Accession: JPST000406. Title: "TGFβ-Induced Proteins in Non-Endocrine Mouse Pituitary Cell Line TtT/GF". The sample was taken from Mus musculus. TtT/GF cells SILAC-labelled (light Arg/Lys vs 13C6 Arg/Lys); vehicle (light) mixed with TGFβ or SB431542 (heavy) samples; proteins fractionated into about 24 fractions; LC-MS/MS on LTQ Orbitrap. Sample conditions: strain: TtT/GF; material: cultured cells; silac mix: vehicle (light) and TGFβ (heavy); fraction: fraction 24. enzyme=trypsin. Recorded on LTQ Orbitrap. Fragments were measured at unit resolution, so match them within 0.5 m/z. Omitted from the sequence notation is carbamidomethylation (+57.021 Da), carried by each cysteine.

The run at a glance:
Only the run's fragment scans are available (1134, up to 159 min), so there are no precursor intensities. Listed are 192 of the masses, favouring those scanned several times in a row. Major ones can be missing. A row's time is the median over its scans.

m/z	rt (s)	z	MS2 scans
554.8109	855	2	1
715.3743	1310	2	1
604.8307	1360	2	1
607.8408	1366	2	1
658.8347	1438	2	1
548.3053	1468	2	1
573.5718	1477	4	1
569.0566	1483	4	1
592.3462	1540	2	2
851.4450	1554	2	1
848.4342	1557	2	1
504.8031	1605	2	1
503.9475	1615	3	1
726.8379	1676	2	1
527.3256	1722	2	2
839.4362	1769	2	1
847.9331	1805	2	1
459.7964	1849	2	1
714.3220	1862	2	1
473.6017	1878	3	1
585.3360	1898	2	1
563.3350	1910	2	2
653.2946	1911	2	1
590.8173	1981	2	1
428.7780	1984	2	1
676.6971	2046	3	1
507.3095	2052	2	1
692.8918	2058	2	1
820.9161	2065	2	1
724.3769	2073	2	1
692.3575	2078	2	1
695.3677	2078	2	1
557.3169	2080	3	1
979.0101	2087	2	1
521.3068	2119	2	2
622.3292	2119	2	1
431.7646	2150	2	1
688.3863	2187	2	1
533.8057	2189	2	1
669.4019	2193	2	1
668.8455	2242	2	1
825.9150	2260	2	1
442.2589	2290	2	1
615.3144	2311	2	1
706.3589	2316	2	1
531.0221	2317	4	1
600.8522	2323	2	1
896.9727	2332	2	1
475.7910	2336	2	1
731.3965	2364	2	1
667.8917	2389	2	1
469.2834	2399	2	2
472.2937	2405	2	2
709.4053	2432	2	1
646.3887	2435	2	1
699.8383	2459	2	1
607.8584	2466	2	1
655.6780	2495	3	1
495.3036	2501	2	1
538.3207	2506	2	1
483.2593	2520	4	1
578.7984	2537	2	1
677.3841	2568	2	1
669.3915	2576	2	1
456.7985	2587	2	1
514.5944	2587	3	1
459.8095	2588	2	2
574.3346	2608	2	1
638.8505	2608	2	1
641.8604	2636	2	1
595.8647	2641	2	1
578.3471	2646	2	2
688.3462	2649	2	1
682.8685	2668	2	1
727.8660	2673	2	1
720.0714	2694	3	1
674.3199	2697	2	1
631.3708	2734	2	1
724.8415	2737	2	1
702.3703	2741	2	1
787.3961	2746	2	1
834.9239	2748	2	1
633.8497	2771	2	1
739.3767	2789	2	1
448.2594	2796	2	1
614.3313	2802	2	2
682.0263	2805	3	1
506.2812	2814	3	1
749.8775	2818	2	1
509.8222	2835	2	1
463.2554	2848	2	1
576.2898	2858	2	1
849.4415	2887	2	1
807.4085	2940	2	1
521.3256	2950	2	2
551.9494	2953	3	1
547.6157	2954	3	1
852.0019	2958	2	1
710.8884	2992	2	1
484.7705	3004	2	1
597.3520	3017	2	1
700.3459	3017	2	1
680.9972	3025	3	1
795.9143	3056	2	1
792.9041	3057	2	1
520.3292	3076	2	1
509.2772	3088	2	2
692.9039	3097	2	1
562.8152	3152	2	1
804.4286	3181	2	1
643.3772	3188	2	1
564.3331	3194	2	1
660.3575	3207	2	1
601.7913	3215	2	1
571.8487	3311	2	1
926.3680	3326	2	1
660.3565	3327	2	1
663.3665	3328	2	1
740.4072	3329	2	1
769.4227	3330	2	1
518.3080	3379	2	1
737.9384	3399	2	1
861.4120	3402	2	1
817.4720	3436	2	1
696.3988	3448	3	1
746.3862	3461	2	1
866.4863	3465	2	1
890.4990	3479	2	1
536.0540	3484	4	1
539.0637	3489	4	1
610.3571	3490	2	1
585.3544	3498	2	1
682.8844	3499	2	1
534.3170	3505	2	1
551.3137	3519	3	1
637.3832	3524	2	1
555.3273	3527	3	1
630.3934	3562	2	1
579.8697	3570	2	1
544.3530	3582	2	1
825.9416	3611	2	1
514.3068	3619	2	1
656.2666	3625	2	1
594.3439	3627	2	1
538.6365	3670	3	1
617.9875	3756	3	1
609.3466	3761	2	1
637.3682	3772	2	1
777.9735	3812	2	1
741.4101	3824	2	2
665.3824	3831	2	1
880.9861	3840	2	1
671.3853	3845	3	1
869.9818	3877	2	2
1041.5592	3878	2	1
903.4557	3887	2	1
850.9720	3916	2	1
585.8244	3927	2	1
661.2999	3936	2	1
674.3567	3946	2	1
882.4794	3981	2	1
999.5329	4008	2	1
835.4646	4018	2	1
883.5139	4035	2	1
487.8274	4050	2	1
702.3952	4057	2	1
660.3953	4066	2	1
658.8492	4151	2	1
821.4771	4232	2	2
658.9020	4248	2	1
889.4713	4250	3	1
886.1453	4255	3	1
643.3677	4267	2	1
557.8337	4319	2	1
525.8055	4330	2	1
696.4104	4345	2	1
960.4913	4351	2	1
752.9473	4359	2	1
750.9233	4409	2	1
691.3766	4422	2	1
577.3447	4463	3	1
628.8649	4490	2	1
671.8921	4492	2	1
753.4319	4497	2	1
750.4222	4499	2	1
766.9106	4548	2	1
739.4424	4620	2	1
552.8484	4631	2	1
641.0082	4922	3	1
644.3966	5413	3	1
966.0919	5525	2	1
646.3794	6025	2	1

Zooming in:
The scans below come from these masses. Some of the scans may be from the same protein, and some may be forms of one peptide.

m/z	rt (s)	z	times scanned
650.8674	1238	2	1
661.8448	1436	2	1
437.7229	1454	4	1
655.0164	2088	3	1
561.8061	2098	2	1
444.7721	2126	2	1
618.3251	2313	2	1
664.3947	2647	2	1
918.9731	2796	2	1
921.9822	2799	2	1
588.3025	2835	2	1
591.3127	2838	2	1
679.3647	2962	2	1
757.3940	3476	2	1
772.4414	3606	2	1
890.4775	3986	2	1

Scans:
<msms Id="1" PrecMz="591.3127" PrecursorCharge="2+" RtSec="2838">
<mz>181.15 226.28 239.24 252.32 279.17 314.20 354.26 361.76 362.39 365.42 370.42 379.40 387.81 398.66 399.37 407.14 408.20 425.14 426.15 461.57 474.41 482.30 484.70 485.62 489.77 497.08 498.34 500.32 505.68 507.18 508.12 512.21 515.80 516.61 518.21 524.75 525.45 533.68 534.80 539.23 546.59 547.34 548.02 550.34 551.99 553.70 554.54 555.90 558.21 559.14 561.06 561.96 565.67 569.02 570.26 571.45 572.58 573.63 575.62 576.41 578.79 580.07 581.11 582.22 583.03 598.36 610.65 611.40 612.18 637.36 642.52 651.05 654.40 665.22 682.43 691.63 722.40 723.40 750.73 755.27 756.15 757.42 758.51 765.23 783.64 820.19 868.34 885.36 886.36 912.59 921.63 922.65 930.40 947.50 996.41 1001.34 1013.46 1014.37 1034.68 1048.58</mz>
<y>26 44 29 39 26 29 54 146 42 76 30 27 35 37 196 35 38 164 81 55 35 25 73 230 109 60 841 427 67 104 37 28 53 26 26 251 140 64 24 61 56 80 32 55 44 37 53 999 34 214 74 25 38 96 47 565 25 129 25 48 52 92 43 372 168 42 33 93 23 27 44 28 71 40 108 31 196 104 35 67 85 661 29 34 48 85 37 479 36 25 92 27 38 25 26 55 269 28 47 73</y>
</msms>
Assigned peaks: 181.15 = y1; 252.32 = y2; 399.37 = y3; 500.32 = y4; 571.45 = y5; 757.42 = y6; 885.36 = y7; 1013.46 = y8; 507.18 = y8(2+); 555.90 = y9(2+); 425.14 = b4; 611.40 = b5; 682.43 = b6; 930.40 = b8; 482.30 = y4-18; 498.34 = y8-18(2+); 279.17 = b3-18; 407.14 = b4-18; 408.20 = b4-17; 582.22 = precursor-18(2+); 572.58 = y5 isotope; 758.51 = y6 isotope; 886.36 = y7 isotope; 1014.37 = y8 isotope
Sequence: APQQWATFAR[Label:13C(6)], confident, 99%
From: Large ribosomal subunit protein uL13m (Mrpl13, Q9D1P0)

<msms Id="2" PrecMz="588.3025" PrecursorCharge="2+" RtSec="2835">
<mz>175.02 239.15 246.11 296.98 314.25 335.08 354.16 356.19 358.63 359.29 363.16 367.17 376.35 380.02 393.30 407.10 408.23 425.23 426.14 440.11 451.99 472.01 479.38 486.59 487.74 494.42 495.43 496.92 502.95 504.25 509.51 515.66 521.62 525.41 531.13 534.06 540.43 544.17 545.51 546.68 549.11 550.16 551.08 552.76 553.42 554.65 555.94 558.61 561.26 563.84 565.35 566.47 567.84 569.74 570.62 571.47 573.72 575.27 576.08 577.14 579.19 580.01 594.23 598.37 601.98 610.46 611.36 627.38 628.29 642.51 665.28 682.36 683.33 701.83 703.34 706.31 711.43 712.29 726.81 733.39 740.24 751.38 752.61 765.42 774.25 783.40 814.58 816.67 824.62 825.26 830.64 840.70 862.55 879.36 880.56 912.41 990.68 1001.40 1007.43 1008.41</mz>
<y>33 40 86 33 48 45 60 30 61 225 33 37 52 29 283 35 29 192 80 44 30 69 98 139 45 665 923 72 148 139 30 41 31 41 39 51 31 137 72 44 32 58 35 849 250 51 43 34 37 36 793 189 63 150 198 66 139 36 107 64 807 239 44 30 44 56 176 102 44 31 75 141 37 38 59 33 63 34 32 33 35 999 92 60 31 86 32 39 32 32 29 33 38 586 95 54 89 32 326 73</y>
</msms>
Compared with scan 1, the neutral mass is about 6.02 Da lighter. Shared peaks include scan 1's b4, b5 and b6. Moved by the same mass: that scan's y2 to 246.11, y3 to 393.30, y4 to 494.42, y5 to 565.35, y6 to 751.38.
Assigned peaks: 246.11 = y2; 393.30 = y3; 494.42 = y4; 565.35 = y5; 751.38 = y6; 879.36 = y7; 1007.43 = y8; 504.25 = y8(2+); 552.76 = y9(2+); 425.23 = b4; 611.36 = b5; 682.36 = b6; 783.40 = b7; 733.39 = y6-18; 495.43 = y8-18(2+); 765.42 = b7-18; 912.41 = b8-18; 579.19 = precursor-18(2+); 566.47 = y5 isotope; 683.33 = b6 isotope; 880.56 = y7 isotope; 1008.41 = y8 isotope
Sequence: APQQWATFAR, confident, 99%
From: Large ribosomal subunit protein uL13m (Mrpl13, Q9D1P0)

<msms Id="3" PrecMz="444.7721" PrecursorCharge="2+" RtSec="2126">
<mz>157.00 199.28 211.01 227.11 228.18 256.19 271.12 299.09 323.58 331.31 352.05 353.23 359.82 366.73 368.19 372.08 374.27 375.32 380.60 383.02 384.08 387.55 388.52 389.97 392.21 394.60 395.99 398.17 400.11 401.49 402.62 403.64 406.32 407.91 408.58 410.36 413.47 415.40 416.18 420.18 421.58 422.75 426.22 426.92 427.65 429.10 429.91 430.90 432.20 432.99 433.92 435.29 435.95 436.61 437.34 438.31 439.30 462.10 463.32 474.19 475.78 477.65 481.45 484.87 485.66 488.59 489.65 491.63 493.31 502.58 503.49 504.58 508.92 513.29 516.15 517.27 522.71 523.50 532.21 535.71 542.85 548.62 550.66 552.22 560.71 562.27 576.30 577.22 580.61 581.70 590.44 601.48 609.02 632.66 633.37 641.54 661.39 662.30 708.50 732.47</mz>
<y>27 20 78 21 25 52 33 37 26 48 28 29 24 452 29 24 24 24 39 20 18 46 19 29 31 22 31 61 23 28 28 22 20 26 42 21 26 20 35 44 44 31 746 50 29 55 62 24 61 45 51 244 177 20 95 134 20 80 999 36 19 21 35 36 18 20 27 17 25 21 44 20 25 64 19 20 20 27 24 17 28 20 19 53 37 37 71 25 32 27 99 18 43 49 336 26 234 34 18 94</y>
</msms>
Assigned peaks: 463.32 = y4; 633.37 = y6; 732.47 = y7; 366.73 = y7(2+); 256.19 = b3; 426.22 = b5; 228.18 = a3; 435.95 = precursor-18(2+)
Sequence: GVVGLPGQR[Label:13C(6)], confident, 99%
From: Collagen alpha-1(I) chain (Col1a1, P11087)

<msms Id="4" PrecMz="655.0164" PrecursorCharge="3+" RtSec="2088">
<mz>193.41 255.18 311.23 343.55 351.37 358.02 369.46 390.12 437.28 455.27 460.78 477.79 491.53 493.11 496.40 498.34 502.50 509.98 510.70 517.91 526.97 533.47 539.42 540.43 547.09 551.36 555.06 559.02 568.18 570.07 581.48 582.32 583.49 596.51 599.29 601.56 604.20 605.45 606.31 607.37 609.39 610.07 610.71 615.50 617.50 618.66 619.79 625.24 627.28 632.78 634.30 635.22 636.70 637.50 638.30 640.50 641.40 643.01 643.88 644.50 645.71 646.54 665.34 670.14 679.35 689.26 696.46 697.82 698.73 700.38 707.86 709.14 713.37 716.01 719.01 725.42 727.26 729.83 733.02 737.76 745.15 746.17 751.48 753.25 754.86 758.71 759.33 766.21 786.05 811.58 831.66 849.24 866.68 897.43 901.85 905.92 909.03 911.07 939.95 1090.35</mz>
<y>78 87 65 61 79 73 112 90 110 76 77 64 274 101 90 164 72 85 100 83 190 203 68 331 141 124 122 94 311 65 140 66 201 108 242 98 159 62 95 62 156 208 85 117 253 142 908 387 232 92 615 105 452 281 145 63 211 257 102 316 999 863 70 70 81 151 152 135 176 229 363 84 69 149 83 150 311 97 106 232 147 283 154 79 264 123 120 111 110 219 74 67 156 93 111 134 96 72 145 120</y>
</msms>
Assigned peaks: 581.48 = y5; 725.42 = y7; 526.97 = y10(2+); 634.30 = y12(2+); 754.86 = y14(2+); 811.58 = y15(2+); 911.07 = y17(2+); 455.27 = b5; 568.18 = b6; 696.46 = b7; 619.79 = b12(2+); 727.26 = b15(2+); 905.92 = b18(2+); 437.28 = b5-18; 551.36 = b6-17; 679.35 = b7-17; 582.32 = y5 isotope
Sequence: AAAQLLQSQAQQSGAQQTK[Label:13C(6)], confident, 99%
From: Septin-11 (Septin11, Q8C1B7)

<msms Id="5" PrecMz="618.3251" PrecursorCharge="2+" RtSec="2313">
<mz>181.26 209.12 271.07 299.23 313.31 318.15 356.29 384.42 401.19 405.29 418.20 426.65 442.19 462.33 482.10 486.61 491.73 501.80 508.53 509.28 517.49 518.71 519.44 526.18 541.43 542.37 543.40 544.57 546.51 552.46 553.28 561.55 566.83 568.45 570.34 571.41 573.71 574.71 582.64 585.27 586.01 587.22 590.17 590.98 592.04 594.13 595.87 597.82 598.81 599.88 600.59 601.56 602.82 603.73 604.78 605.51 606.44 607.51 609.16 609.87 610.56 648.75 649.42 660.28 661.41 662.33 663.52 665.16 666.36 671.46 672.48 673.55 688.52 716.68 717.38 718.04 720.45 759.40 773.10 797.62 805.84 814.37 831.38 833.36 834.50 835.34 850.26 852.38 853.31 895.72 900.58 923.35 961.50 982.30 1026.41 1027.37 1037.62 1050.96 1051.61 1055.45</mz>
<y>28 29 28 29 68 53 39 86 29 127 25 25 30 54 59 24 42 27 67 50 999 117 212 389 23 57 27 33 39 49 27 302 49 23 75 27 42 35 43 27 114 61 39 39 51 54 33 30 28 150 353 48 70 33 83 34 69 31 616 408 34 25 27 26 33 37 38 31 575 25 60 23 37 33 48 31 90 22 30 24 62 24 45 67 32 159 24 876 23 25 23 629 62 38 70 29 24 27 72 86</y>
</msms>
Assigned peaks: 181.26 = y1; 318.15 = y2; 405.29 = y3; 519.44 = y4; 666.36 = y5; 852.38 = y6; 923.35 = y7; 1051.61 = y8; 526.18 = y8(2+); 313.31 = b3; 384.42 = b4; 570.34 = b5; 717.38 = b6; 831.38 = b7; 1055.45 = b9; 835.34 = y6-17; 517.49 = y8-18(2+); 1037.62 = b9-18; 356.29 = a4; 609.16 = precursor-18(2+); 571.41 = b5 isotope; 853.31 = y6 isotope
Sequence: LAQAWFNSHR[Label:13C(6)], confident, 99%
From: PAT complex subunit CCDC47 (Ccdc47, Q9D024)

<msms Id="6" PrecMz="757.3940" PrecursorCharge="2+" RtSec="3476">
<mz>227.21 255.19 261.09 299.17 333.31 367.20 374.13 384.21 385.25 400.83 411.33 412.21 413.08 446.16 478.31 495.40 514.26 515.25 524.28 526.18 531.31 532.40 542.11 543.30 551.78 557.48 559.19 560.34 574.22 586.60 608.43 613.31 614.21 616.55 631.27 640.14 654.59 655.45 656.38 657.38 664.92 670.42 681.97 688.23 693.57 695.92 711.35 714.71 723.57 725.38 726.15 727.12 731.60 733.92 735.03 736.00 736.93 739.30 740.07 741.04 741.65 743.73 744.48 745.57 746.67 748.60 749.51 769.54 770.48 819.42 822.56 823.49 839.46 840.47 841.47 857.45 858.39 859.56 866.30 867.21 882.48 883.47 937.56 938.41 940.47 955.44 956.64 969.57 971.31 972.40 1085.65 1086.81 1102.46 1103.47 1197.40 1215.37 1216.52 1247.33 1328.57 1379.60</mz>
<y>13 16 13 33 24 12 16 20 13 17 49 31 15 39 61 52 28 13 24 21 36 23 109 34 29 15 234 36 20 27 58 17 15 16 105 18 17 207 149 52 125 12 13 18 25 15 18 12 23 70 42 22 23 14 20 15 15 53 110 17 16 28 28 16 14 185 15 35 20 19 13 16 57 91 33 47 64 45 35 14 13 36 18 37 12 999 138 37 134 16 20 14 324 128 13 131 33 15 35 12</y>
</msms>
Assigned peaks: 411.33 = y4; 631.27 = y6; 744.48 = y7; 858.39 = y8; 955.44 = y9; 478.31 = y9(2+); 1102.46 = y10; 551.78 = y10(2+); 1215.37 = y11; 608.43 = y11(2+); 1328.57 = y12; 664.92 = y12(2+); 299.17 = b3; 412.21 = b4; 559.19 = b5; 883.47 = b8; 840.47 = y8-18; 938.41 = y9-17; 542.11 = b5-17; 866.30 = b8-17; 531.31 = a5; 748.60 = precursor-18(2+); 543.30 = b5-17 isotope; 560.34 = b5 isotope; 745.57 = y7 isotope; 859.56 = y8 isotope; 867.21 = b8-17 isotope; 956.64 = y9 isotope; 1216.52 = y11 isotope
Sequence: GQILM[Oxidation]PNIGYGSNK[Label:13C(6)], confident, 99%
From: Large ribosomal subunit protein eL32 (Rpl32, P62911)

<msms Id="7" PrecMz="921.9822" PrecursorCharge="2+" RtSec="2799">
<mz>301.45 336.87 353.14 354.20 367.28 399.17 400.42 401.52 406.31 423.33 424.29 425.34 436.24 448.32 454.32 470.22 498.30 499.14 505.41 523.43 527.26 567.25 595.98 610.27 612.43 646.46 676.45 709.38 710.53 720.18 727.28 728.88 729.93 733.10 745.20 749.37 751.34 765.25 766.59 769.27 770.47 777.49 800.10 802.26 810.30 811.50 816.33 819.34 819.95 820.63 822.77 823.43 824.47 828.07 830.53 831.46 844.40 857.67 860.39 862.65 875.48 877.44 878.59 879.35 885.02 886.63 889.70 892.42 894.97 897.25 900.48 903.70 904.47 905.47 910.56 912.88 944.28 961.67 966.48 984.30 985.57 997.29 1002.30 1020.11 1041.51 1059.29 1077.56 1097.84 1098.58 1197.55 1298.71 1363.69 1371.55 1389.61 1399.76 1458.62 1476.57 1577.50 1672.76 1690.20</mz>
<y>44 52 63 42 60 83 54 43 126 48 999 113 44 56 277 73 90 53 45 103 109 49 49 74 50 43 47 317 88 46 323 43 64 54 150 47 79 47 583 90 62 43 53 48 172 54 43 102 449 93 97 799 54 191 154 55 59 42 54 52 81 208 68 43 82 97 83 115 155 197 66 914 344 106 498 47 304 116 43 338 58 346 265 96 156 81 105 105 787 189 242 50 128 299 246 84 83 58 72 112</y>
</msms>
Assigned peaks: 367.28 = y3; 454.32 = y4; 766.59 = y7; 823.43 = y8; 910.56 = y9; 997.29 = y10; 1098.58 = y11; 1197.55 = y12; 1298.71 = y13; 1399.76 = y14; 886.63 = y17(2+); 646.46 = b6; 745.20 = b7; 1077.56 = b11; 1389.61 = b14; 1476.57 = b15; 436.24 = y4-18; 749.37 = y7-17; 892.42 = y9-18; 527.26 = b5-18; 727.28 = b7-18; 1371.55 = b14-18; 1458.62 = b15-18; 1672.76 = b17-18; 824.47 = y8 isotope
Sequence: ACLVTTVTSSGPSQSTIK[Label:13C(6)], confident, 99%
From: WD repeat-containing protein 11 (Wdr11, Q8K1X1)

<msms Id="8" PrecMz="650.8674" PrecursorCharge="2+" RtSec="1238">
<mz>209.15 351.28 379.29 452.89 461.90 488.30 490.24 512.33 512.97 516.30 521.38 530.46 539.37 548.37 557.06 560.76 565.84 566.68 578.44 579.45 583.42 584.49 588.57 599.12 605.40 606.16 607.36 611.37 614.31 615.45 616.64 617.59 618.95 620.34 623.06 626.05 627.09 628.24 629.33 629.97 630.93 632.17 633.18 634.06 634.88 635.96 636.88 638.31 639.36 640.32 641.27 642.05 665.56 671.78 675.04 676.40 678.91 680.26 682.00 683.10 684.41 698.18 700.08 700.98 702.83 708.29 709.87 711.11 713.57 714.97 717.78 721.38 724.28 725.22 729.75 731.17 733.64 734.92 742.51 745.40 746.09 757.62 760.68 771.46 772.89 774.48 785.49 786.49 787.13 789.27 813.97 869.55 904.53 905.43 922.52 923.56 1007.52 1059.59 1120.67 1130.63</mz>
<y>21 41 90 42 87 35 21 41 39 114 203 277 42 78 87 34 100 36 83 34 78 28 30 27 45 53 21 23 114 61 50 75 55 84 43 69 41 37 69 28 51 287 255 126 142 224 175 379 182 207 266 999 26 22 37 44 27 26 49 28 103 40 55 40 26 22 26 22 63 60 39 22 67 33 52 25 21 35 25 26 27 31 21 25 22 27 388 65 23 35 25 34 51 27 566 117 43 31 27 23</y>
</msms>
Assigned peaks: 512.33 = y4; 583.42 = y5; 684.41 = y6; 785.49 = y7; 922.52 = y8; 461.90 = y8(2+); 1059.59 = y9; 530.46 = y9(2+); 1130.63 = y10; 565.84 = y10(2+); 379.29 = b4; 516.30 = b5; 1007.52 = b10; 1120.67 = b11; 904.53 = y8-18; 521.38 = y9-18(2+); 557.06 = y10-18(2+); 771.46 = b8-18; 351.28 = a4; 488.30 = a5; 642.05 = precursor-18(2+); 584.49 = y5 isotope; 786.49 = y7 isotope; 923.56 = y8 isotope
Sequence: AVAHHTTAAFIR[Label:13C(6)], confident, 99%
From: 26S proteasome regulatory subunit 6B (Psmc4, P54775)

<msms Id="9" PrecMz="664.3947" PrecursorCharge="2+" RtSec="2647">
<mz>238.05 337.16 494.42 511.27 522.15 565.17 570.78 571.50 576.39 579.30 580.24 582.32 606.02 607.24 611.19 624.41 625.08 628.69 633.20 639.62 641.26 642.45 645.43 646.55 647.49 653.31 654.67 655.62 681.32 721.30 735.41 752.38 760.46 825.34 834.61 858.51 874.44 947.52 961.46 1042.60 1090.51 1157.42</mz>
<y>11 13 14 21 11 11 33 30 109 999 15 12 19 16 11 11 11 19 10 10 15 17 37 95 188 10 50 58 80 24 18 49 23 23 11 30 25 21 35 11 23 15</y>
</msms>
Assigned peaks: 337.16 = y3; 576.39 = y6; 647.49 = y7; 760.46 = y8; 874.44 = y9; 961.46 = y10; 579.30 = y12(2+); 681.32 = b7; 752.38 = b8; 1090.51 = b12
Sequence: AVPVSNIAPAAVGR[Label:13C(6)], confident, 99%
From: Pyridoxal-dependent decarboxylase domain-containing protein 1 (Pdxdc1, Q99K01)

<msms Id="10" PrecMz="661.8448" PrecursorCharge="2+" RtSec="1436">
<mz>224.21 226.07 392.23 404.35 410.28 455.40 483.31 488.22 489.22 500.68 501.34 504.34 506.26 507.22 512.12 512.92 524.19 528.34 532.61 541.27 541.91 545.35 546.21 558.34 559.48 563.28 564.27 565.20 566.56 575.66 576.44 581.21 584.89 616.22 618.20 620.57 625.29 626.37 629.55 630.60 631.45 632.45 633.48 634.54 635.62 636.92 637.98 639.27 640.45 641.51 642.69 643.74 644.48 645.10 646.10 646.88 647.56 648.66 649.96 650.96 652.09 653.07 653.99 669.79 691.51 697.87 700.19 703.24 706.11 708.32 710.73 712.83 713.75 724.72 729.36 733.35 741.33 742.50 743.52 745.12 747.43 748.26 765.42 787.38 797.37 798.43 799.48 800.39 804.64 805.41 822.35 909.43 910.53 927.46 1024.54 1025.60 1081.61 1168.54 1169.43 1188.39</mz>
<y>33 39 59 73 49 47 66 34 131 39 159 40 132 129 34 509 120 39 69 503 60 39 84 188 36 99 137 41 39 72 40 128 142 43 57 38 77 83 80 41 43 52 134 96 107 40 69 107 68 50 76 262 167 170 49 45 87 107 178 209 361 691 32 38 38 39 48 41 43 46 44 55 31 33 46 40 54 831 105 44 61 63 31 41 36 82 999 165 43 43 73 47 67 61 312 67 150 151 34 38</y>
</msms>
Assigned peaks: 404.35 = y4; 501.34 = y5; 558.34 = y6; 742.50 = y8; 799.48 = y9; 927.46 = y10; 1024.54 = y11; 512.92 = y11(2+); 1081.61 = y12; 1168.54 = y13; 584.89 = y13(2+); 633.48 = y14(2+); 524.19 = b6; 581.21 = b7; 765.42 = b9; 822.35 = b10; 483.31 = y5-18; 909.43 = y10-18; 910.53 = y10-17; 506.26 = b6-18; 563.28 = b7-18; 564.27 = b7-17; 747.43 = b9-18; 748.26 = b9-17; 805.41 = b10-17; 541.27 = y12(2+) or y6-17; 653.07 = precursor-18(2+); 559.48 = y6 isotope; 565.20 = b7-17 isotope; 743.52 = y8 isotope; 800.39 = y9 isotope; 1025.60 = y11 isotope; 1169.43 = y13 isotope
Sequence: GPSGPQGPSGPPGPK[Label:13C(6)], confident, 99%
From: Collagen alpha-1(I) chain (Col1a1, P11087)

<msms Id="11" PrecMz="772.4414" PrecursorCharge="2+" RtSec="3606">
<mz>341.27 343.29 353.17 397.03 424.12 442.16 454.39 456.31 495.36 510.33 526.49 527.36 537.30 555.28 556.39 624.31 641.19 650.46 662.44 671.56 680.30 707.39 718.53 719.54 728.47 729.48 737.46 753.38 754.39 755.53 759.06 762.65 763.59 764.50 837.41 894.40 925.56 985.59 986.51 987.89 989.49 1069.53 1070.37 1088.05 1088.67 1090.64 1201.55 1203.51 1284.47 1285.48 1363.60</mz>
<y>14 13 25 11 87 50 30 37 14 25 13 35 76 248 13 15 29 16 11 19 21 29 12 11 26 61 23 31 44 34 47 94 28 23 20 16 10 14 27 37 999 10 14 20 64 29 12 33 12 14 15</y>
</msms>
Assigned peaks: 454.39 = y3; 707.39 = y6; 989.49 = y9; 1088.67 = y10; 680.30 = y13(2+); 456.31 = b5; 555.28 = b6; 1090.64 = b12; 537.30 = b6-18; 762.65 = b8-18; 527.36 = a6; 556.39 = b6 isotope
Sequence: AISALVPQGGPVLCR[Label:13C(6)], confident, 99%
From: Metastasis-associated protein MTA1 (Mta1, Q8K4B0)

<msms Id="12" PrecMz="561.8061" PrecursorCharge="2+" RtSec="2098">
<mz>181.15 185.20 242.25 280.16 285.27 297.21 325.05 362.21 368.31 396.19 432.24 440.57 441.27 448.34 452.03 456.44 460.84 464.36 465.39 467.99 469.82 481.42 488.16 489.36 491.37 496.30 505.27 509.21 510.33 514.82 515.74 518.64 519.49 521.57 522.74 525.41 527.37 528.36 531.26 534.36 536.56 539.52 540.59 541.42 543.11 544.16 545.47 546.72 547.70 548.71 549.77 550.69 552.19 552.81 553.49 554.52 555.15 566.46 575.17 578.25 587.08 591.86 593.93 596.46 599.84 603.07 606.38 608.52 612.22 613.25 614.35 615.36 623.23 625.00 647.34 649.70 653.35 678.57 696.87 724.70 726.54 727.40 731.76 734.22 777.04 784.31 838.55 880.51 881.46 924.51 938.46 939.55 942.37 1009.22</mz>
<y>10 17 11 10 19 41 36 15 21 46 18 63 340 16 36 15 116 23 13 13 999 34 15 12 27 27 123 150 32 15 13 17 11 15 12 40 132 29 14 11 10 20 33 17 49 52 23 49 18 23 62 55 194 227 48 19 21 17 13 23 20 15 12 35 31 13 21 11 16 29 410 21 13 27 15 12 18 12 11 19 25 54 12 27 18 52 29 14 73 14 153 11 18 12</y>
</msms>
Assigned peaks: 527.37 = y4; 614.35 = y5; 727.40 = y6; 784.31 = y7; 881.46 = y8; 441.27 = y8(2+); 938.46 = y9; 469.82 = y9(2+); 505.27 = y10(2+); 396.19 = b5; 460.84 = y9-18(2+); 491.37 = b6-18; 578.25 = b7-18; 509.21 = b6 or y4-18; 552.81 = precursor-18(2+); 528.36 = y4 isotope; 615.36 = y5 isotope; 939.55 = y9 isotope
Sequence: IAGPGLSSCVR[Label:13C(6)], confident, 99%
From: Filamin-B (Flnb, Q80X90)

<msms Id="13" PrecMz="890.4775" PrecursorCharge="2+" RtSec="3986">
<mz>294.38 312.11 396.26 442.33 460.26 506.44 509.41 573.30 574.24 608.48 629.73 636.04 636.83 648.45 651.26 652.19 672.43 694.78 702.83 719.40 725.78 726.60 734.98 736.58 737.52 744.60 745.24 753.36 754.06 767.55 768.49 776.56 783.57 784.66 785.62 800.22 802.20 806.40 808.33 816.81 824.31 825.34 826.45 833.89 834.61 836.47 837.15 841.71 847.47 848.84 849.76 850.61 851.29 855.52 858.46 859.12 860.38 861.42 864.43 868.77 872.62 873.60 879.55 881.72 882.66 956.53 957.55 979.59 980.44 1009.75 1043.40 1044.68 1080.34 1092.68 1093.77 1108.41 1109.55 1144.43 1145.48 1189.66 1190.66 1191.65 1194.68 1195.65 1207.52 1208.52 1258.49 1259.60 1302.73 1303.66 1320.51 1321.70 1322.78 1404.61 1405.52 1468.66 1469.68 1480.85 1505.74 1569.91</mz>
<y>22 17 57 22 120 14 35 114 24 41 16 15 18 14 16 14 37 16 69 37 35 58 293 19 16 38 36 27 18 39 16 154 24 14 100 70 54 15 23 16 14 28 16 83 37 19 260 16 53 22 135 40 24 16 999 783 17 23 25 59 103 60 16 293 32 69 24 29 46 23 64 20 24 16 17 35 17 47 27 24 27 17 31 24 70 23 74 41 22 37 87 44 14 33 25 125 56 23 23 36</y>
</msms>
Assigned peaks: 460.26 = y3; 573.30 = y4; 672.43 = y5; 800.22 = y6; 956.53 = y8; 1043.40 = y9; 1144.43 = y10; 1258.49 = y11; 1468.66 = y13; 734.98 = y13(2+); 785.62 = y14(2+); 833.89 = y15(2+); 980.44 = b10; 1108.41 = b11; 1207.52 = b12; 1320.51 = b13; 1480.85 = b14; 776.56 = y14-18(2+); 719.40 = b7-18; 864.43 = b9-17; 1189.66 = b12-18; 1190.66 = b12-17; 1302.73 = b13-18; 1303.66 = b13-17; 574.24 = y4 isotope; 957.55 = y8 isotope; 1109.55 = b11 isotope; 1145.48 = y10 isotope; 1191.65 = b12-17 isotope; 1208.52 = b12 isotope; 1259.60 = y11 isotope; 1321.70 = b13 isotope; 1469.68 = y13 isotope
Sequence: IPTPLNTSGVQVICM[Oxidation]K[Label:13C(6)], confident, 99%
From: AP-2 complex subunit mu (Ap2m1, P84091)

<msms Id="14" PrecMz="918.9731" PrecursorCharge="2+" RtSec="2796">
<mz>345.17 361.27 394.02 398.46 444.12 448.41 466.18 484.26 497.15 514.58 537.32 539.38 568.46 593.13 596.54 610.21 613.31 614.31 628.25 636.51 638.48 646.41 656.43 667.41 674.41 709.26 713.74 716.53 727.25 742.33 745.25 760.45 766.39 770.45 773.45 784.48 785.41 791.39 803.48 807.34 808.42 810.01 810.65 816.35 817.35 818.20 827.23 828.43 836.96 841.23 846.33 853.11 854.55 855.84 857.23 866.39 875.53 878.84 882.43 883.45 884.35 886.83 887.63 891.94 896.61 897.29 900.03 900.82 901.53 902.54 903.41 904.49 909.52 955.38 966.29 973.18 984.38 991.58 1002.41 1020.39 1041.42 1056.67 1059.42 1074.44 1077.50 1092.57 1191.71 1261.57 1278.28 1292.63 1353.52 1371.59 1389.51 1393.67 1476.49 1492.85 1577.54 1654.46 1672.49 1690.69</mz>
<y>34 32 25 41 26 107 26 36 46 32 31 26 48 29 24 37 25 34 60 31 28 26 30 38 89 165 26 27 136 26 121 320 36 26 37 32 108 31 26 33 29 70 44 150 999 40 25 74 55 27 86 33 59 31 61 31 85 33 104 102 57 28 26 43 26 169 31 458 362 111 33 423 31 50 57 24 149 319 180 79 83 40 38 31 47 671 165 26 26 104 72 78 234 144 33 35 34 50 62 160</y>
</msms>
Against scan 7, the neutral mass is about 6.02 Da lighter. Shared peaks include scan 7's b7, b11 and b14. Shifted by that mass: that scan's y3 to 361.27, y4 to 448.41, y7 to 760.45, y8 to 817.35, y9 to 904.49.
Assigned peaks: 361.27 = y3; 448.41 = y4; 760.45 = y7; 817.35 = y8; 904.49 = y9; 991.58 = y10; 1092.57 = y11; 1191.71 = y12; 1292.63 = y13; 1393.67 = y14; 1492.85 = y15; 345.17 = b3; 444.12 = b4; 745.25 = b7; 846.33 = b8; 1020.39 = b10; 1077.50 = b11; 1261.57 = b13; 1389.51 = b14; 1690.69 = b17; 742.33 = y7-18; 1074.44 = y11-18; 628.25 = b6-18; 727.25 = b7-18; 828.43 = b8-18; 1002.41 = b10-18; 1059.42 = b11-18; 1371.59 = b14-18; 818.20 = y8 isotope
Sequence: ACLVTTVTSSGPSQSTIK, confident, 99%
From: WD repeat-containing protein 11 (Wdr11, Q8K1X1)

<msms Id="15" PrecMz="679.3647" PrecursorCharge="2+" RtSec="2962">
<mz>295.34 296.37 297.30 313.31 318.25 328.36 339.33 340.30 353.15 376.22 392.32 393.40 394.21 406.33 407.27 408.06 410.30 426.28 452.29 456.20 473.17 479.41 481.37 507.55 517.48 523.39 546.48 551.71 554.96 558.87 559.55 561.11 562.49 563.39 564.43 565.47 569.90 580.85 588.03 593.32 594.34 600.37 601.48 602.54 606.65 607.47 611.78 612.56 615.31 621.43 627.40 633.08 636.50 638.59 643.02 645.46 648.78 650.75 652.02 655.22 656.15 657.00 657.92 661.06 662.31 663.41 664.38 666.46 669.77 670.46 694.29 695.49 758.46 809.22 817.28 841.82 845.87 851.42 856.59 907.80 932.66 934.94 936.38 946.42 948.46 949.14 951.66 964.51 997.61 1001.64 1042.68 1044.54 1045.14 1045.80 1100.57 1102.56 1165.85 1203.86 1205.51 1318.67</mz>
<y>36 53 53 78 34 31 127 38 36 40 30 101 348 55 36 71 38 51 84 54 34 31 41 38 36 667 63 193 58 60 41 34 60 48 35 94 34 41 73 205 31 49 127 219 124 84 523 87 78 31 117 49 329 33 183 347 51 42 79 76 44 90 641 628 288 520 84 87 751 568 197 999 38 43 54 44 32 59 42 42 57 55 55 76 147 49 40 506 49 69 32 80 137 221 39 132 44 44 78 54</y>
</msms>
Assigned peaks: 394.21 = y4; 695.49 = y7; 851.42 = y9; 948.46 = y10; 1045.80 = y11; 523.39 = y11(2+); 1102.56 = y12; 551.71 = y12(2+); 602.54 = y13(2+); 313.31 = b4; 410.30 = b5; 663.41 = b8; 817.28 = b10; 964.51 = b11; 1205.51 = b14; 376.22 = y4-18; 339.33 = y7-18(2+); 593.32 = y13-18(2+); 392.32 = b5-18; 645.46 = b8-18; 946.42 = b11-18; 1100.57 = b13-18; 670.46 = precursor-18(2+); 664.38 = b8 isotope
Sequence: GPTGPPGVPGFPGSK[Label:13C(6)], confident, 99%
From: Collagen alpha-1(X) chain (Col10a1, Q05306)

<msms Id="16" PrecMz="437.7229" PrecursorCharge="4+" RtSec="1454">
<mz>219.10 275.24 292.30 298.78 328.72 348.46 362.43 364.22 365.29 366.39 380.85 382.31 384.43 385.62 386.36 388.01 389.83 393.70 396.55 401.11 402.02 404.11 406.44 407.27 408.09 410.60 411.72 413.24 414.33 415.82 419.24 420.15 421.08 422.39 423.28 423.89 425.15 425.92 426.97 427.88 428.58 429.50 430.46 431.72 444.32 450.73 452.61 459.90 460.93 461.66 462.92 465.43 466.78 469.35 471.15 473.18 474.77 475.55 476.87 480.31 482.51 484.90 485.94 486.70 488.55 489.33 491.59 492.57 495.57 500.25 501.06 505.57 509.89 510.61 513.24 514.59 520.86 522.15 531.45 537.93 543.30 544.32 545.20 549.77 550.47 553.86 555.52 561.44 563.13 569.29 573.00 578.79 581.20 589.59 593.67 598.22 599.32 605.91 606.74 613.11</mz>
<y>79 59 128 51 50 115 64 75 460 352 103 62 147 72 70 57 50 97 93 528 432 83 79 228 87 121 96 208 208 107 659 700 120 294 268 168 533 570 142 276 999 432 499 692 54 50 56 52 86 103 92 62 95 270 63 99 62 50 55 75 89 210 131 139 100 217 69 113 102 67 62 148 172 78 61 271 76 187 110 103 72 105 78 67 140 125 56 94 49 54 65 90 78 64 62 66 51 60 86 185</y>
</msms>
Assigned peaks: none made
Sequence: no confident match

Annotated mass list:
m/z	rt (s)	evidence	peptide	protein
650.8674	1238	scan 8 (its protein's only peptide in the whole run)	AVAHHTTAAFIR[Label:13C(6)]	Psmc4 (rests on one peptide)
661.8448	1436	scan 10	GPSGPQGPSGPPGPK[Label:13C(6)]	Col1a1
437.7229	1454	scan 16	unassigned	-
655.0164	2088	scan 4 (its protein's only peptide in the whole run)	AAAQLLQSQAQQSGAQQTK[Label:13C(6)]	Septin11 (rests on one peptide)
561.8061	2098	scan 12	IAGPGLSSCVR[Label:13C(6)]	Flnb
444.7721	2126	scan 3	GVVGLPGQR[Label:13C(6)]	Col1a1
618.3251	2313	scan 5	LAQAWFNSHR[Label:13C(6)]	Ccdc47
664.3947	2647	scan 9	AVPVSNIAPAAVGR[Label:13C(6)]	Pdxdc1
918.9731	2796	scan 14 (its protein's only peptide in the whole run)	ACLVTTVTSSGPSQSTIK	Wdr11 (rests on one peptide)
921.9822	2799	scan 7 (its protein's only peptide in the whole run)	ACLVTTVTSSGPSQSTIK[Label:13C(6)]	Wdr11 (rests on one peptide)
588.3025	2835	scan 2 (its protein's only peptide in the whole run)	APQQWATFAR	Mrpl13 (rests on one peptide)
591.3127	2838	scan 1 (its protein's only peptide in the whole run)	APQQWATFAR[Label:13C(6)]	Mrpl13 (rests on one peptide)
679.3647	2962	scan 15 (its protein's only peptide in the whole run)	GPTGPPGVPGFPGSK[Label:13C(6)]	Col10a1 (rests on one peptide)
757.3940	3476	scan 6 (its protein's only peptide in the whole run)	GQILM[Oxidation]PNIGYGSNK[Label:13C(6)]	Rpl32 (rests on one peptide)
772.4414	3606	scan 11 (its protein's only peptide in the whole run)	AISALVPQGGPVLCR[Label:13C(6)]	Mta1 (rests on one peptide)
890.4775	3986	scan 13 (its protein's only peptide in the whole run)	IPTPLNTSGVQVICM[Oxidation]K[Label:13C(6)]	Ap2m1 (rests on one peptide)

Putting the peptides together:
- Scans 3 and 10: 2 peptides of Collagen alpha-1(I) chain (Col1a1, P11087). These scans cover residues 405-419 and 948-956 of its 1453 residues.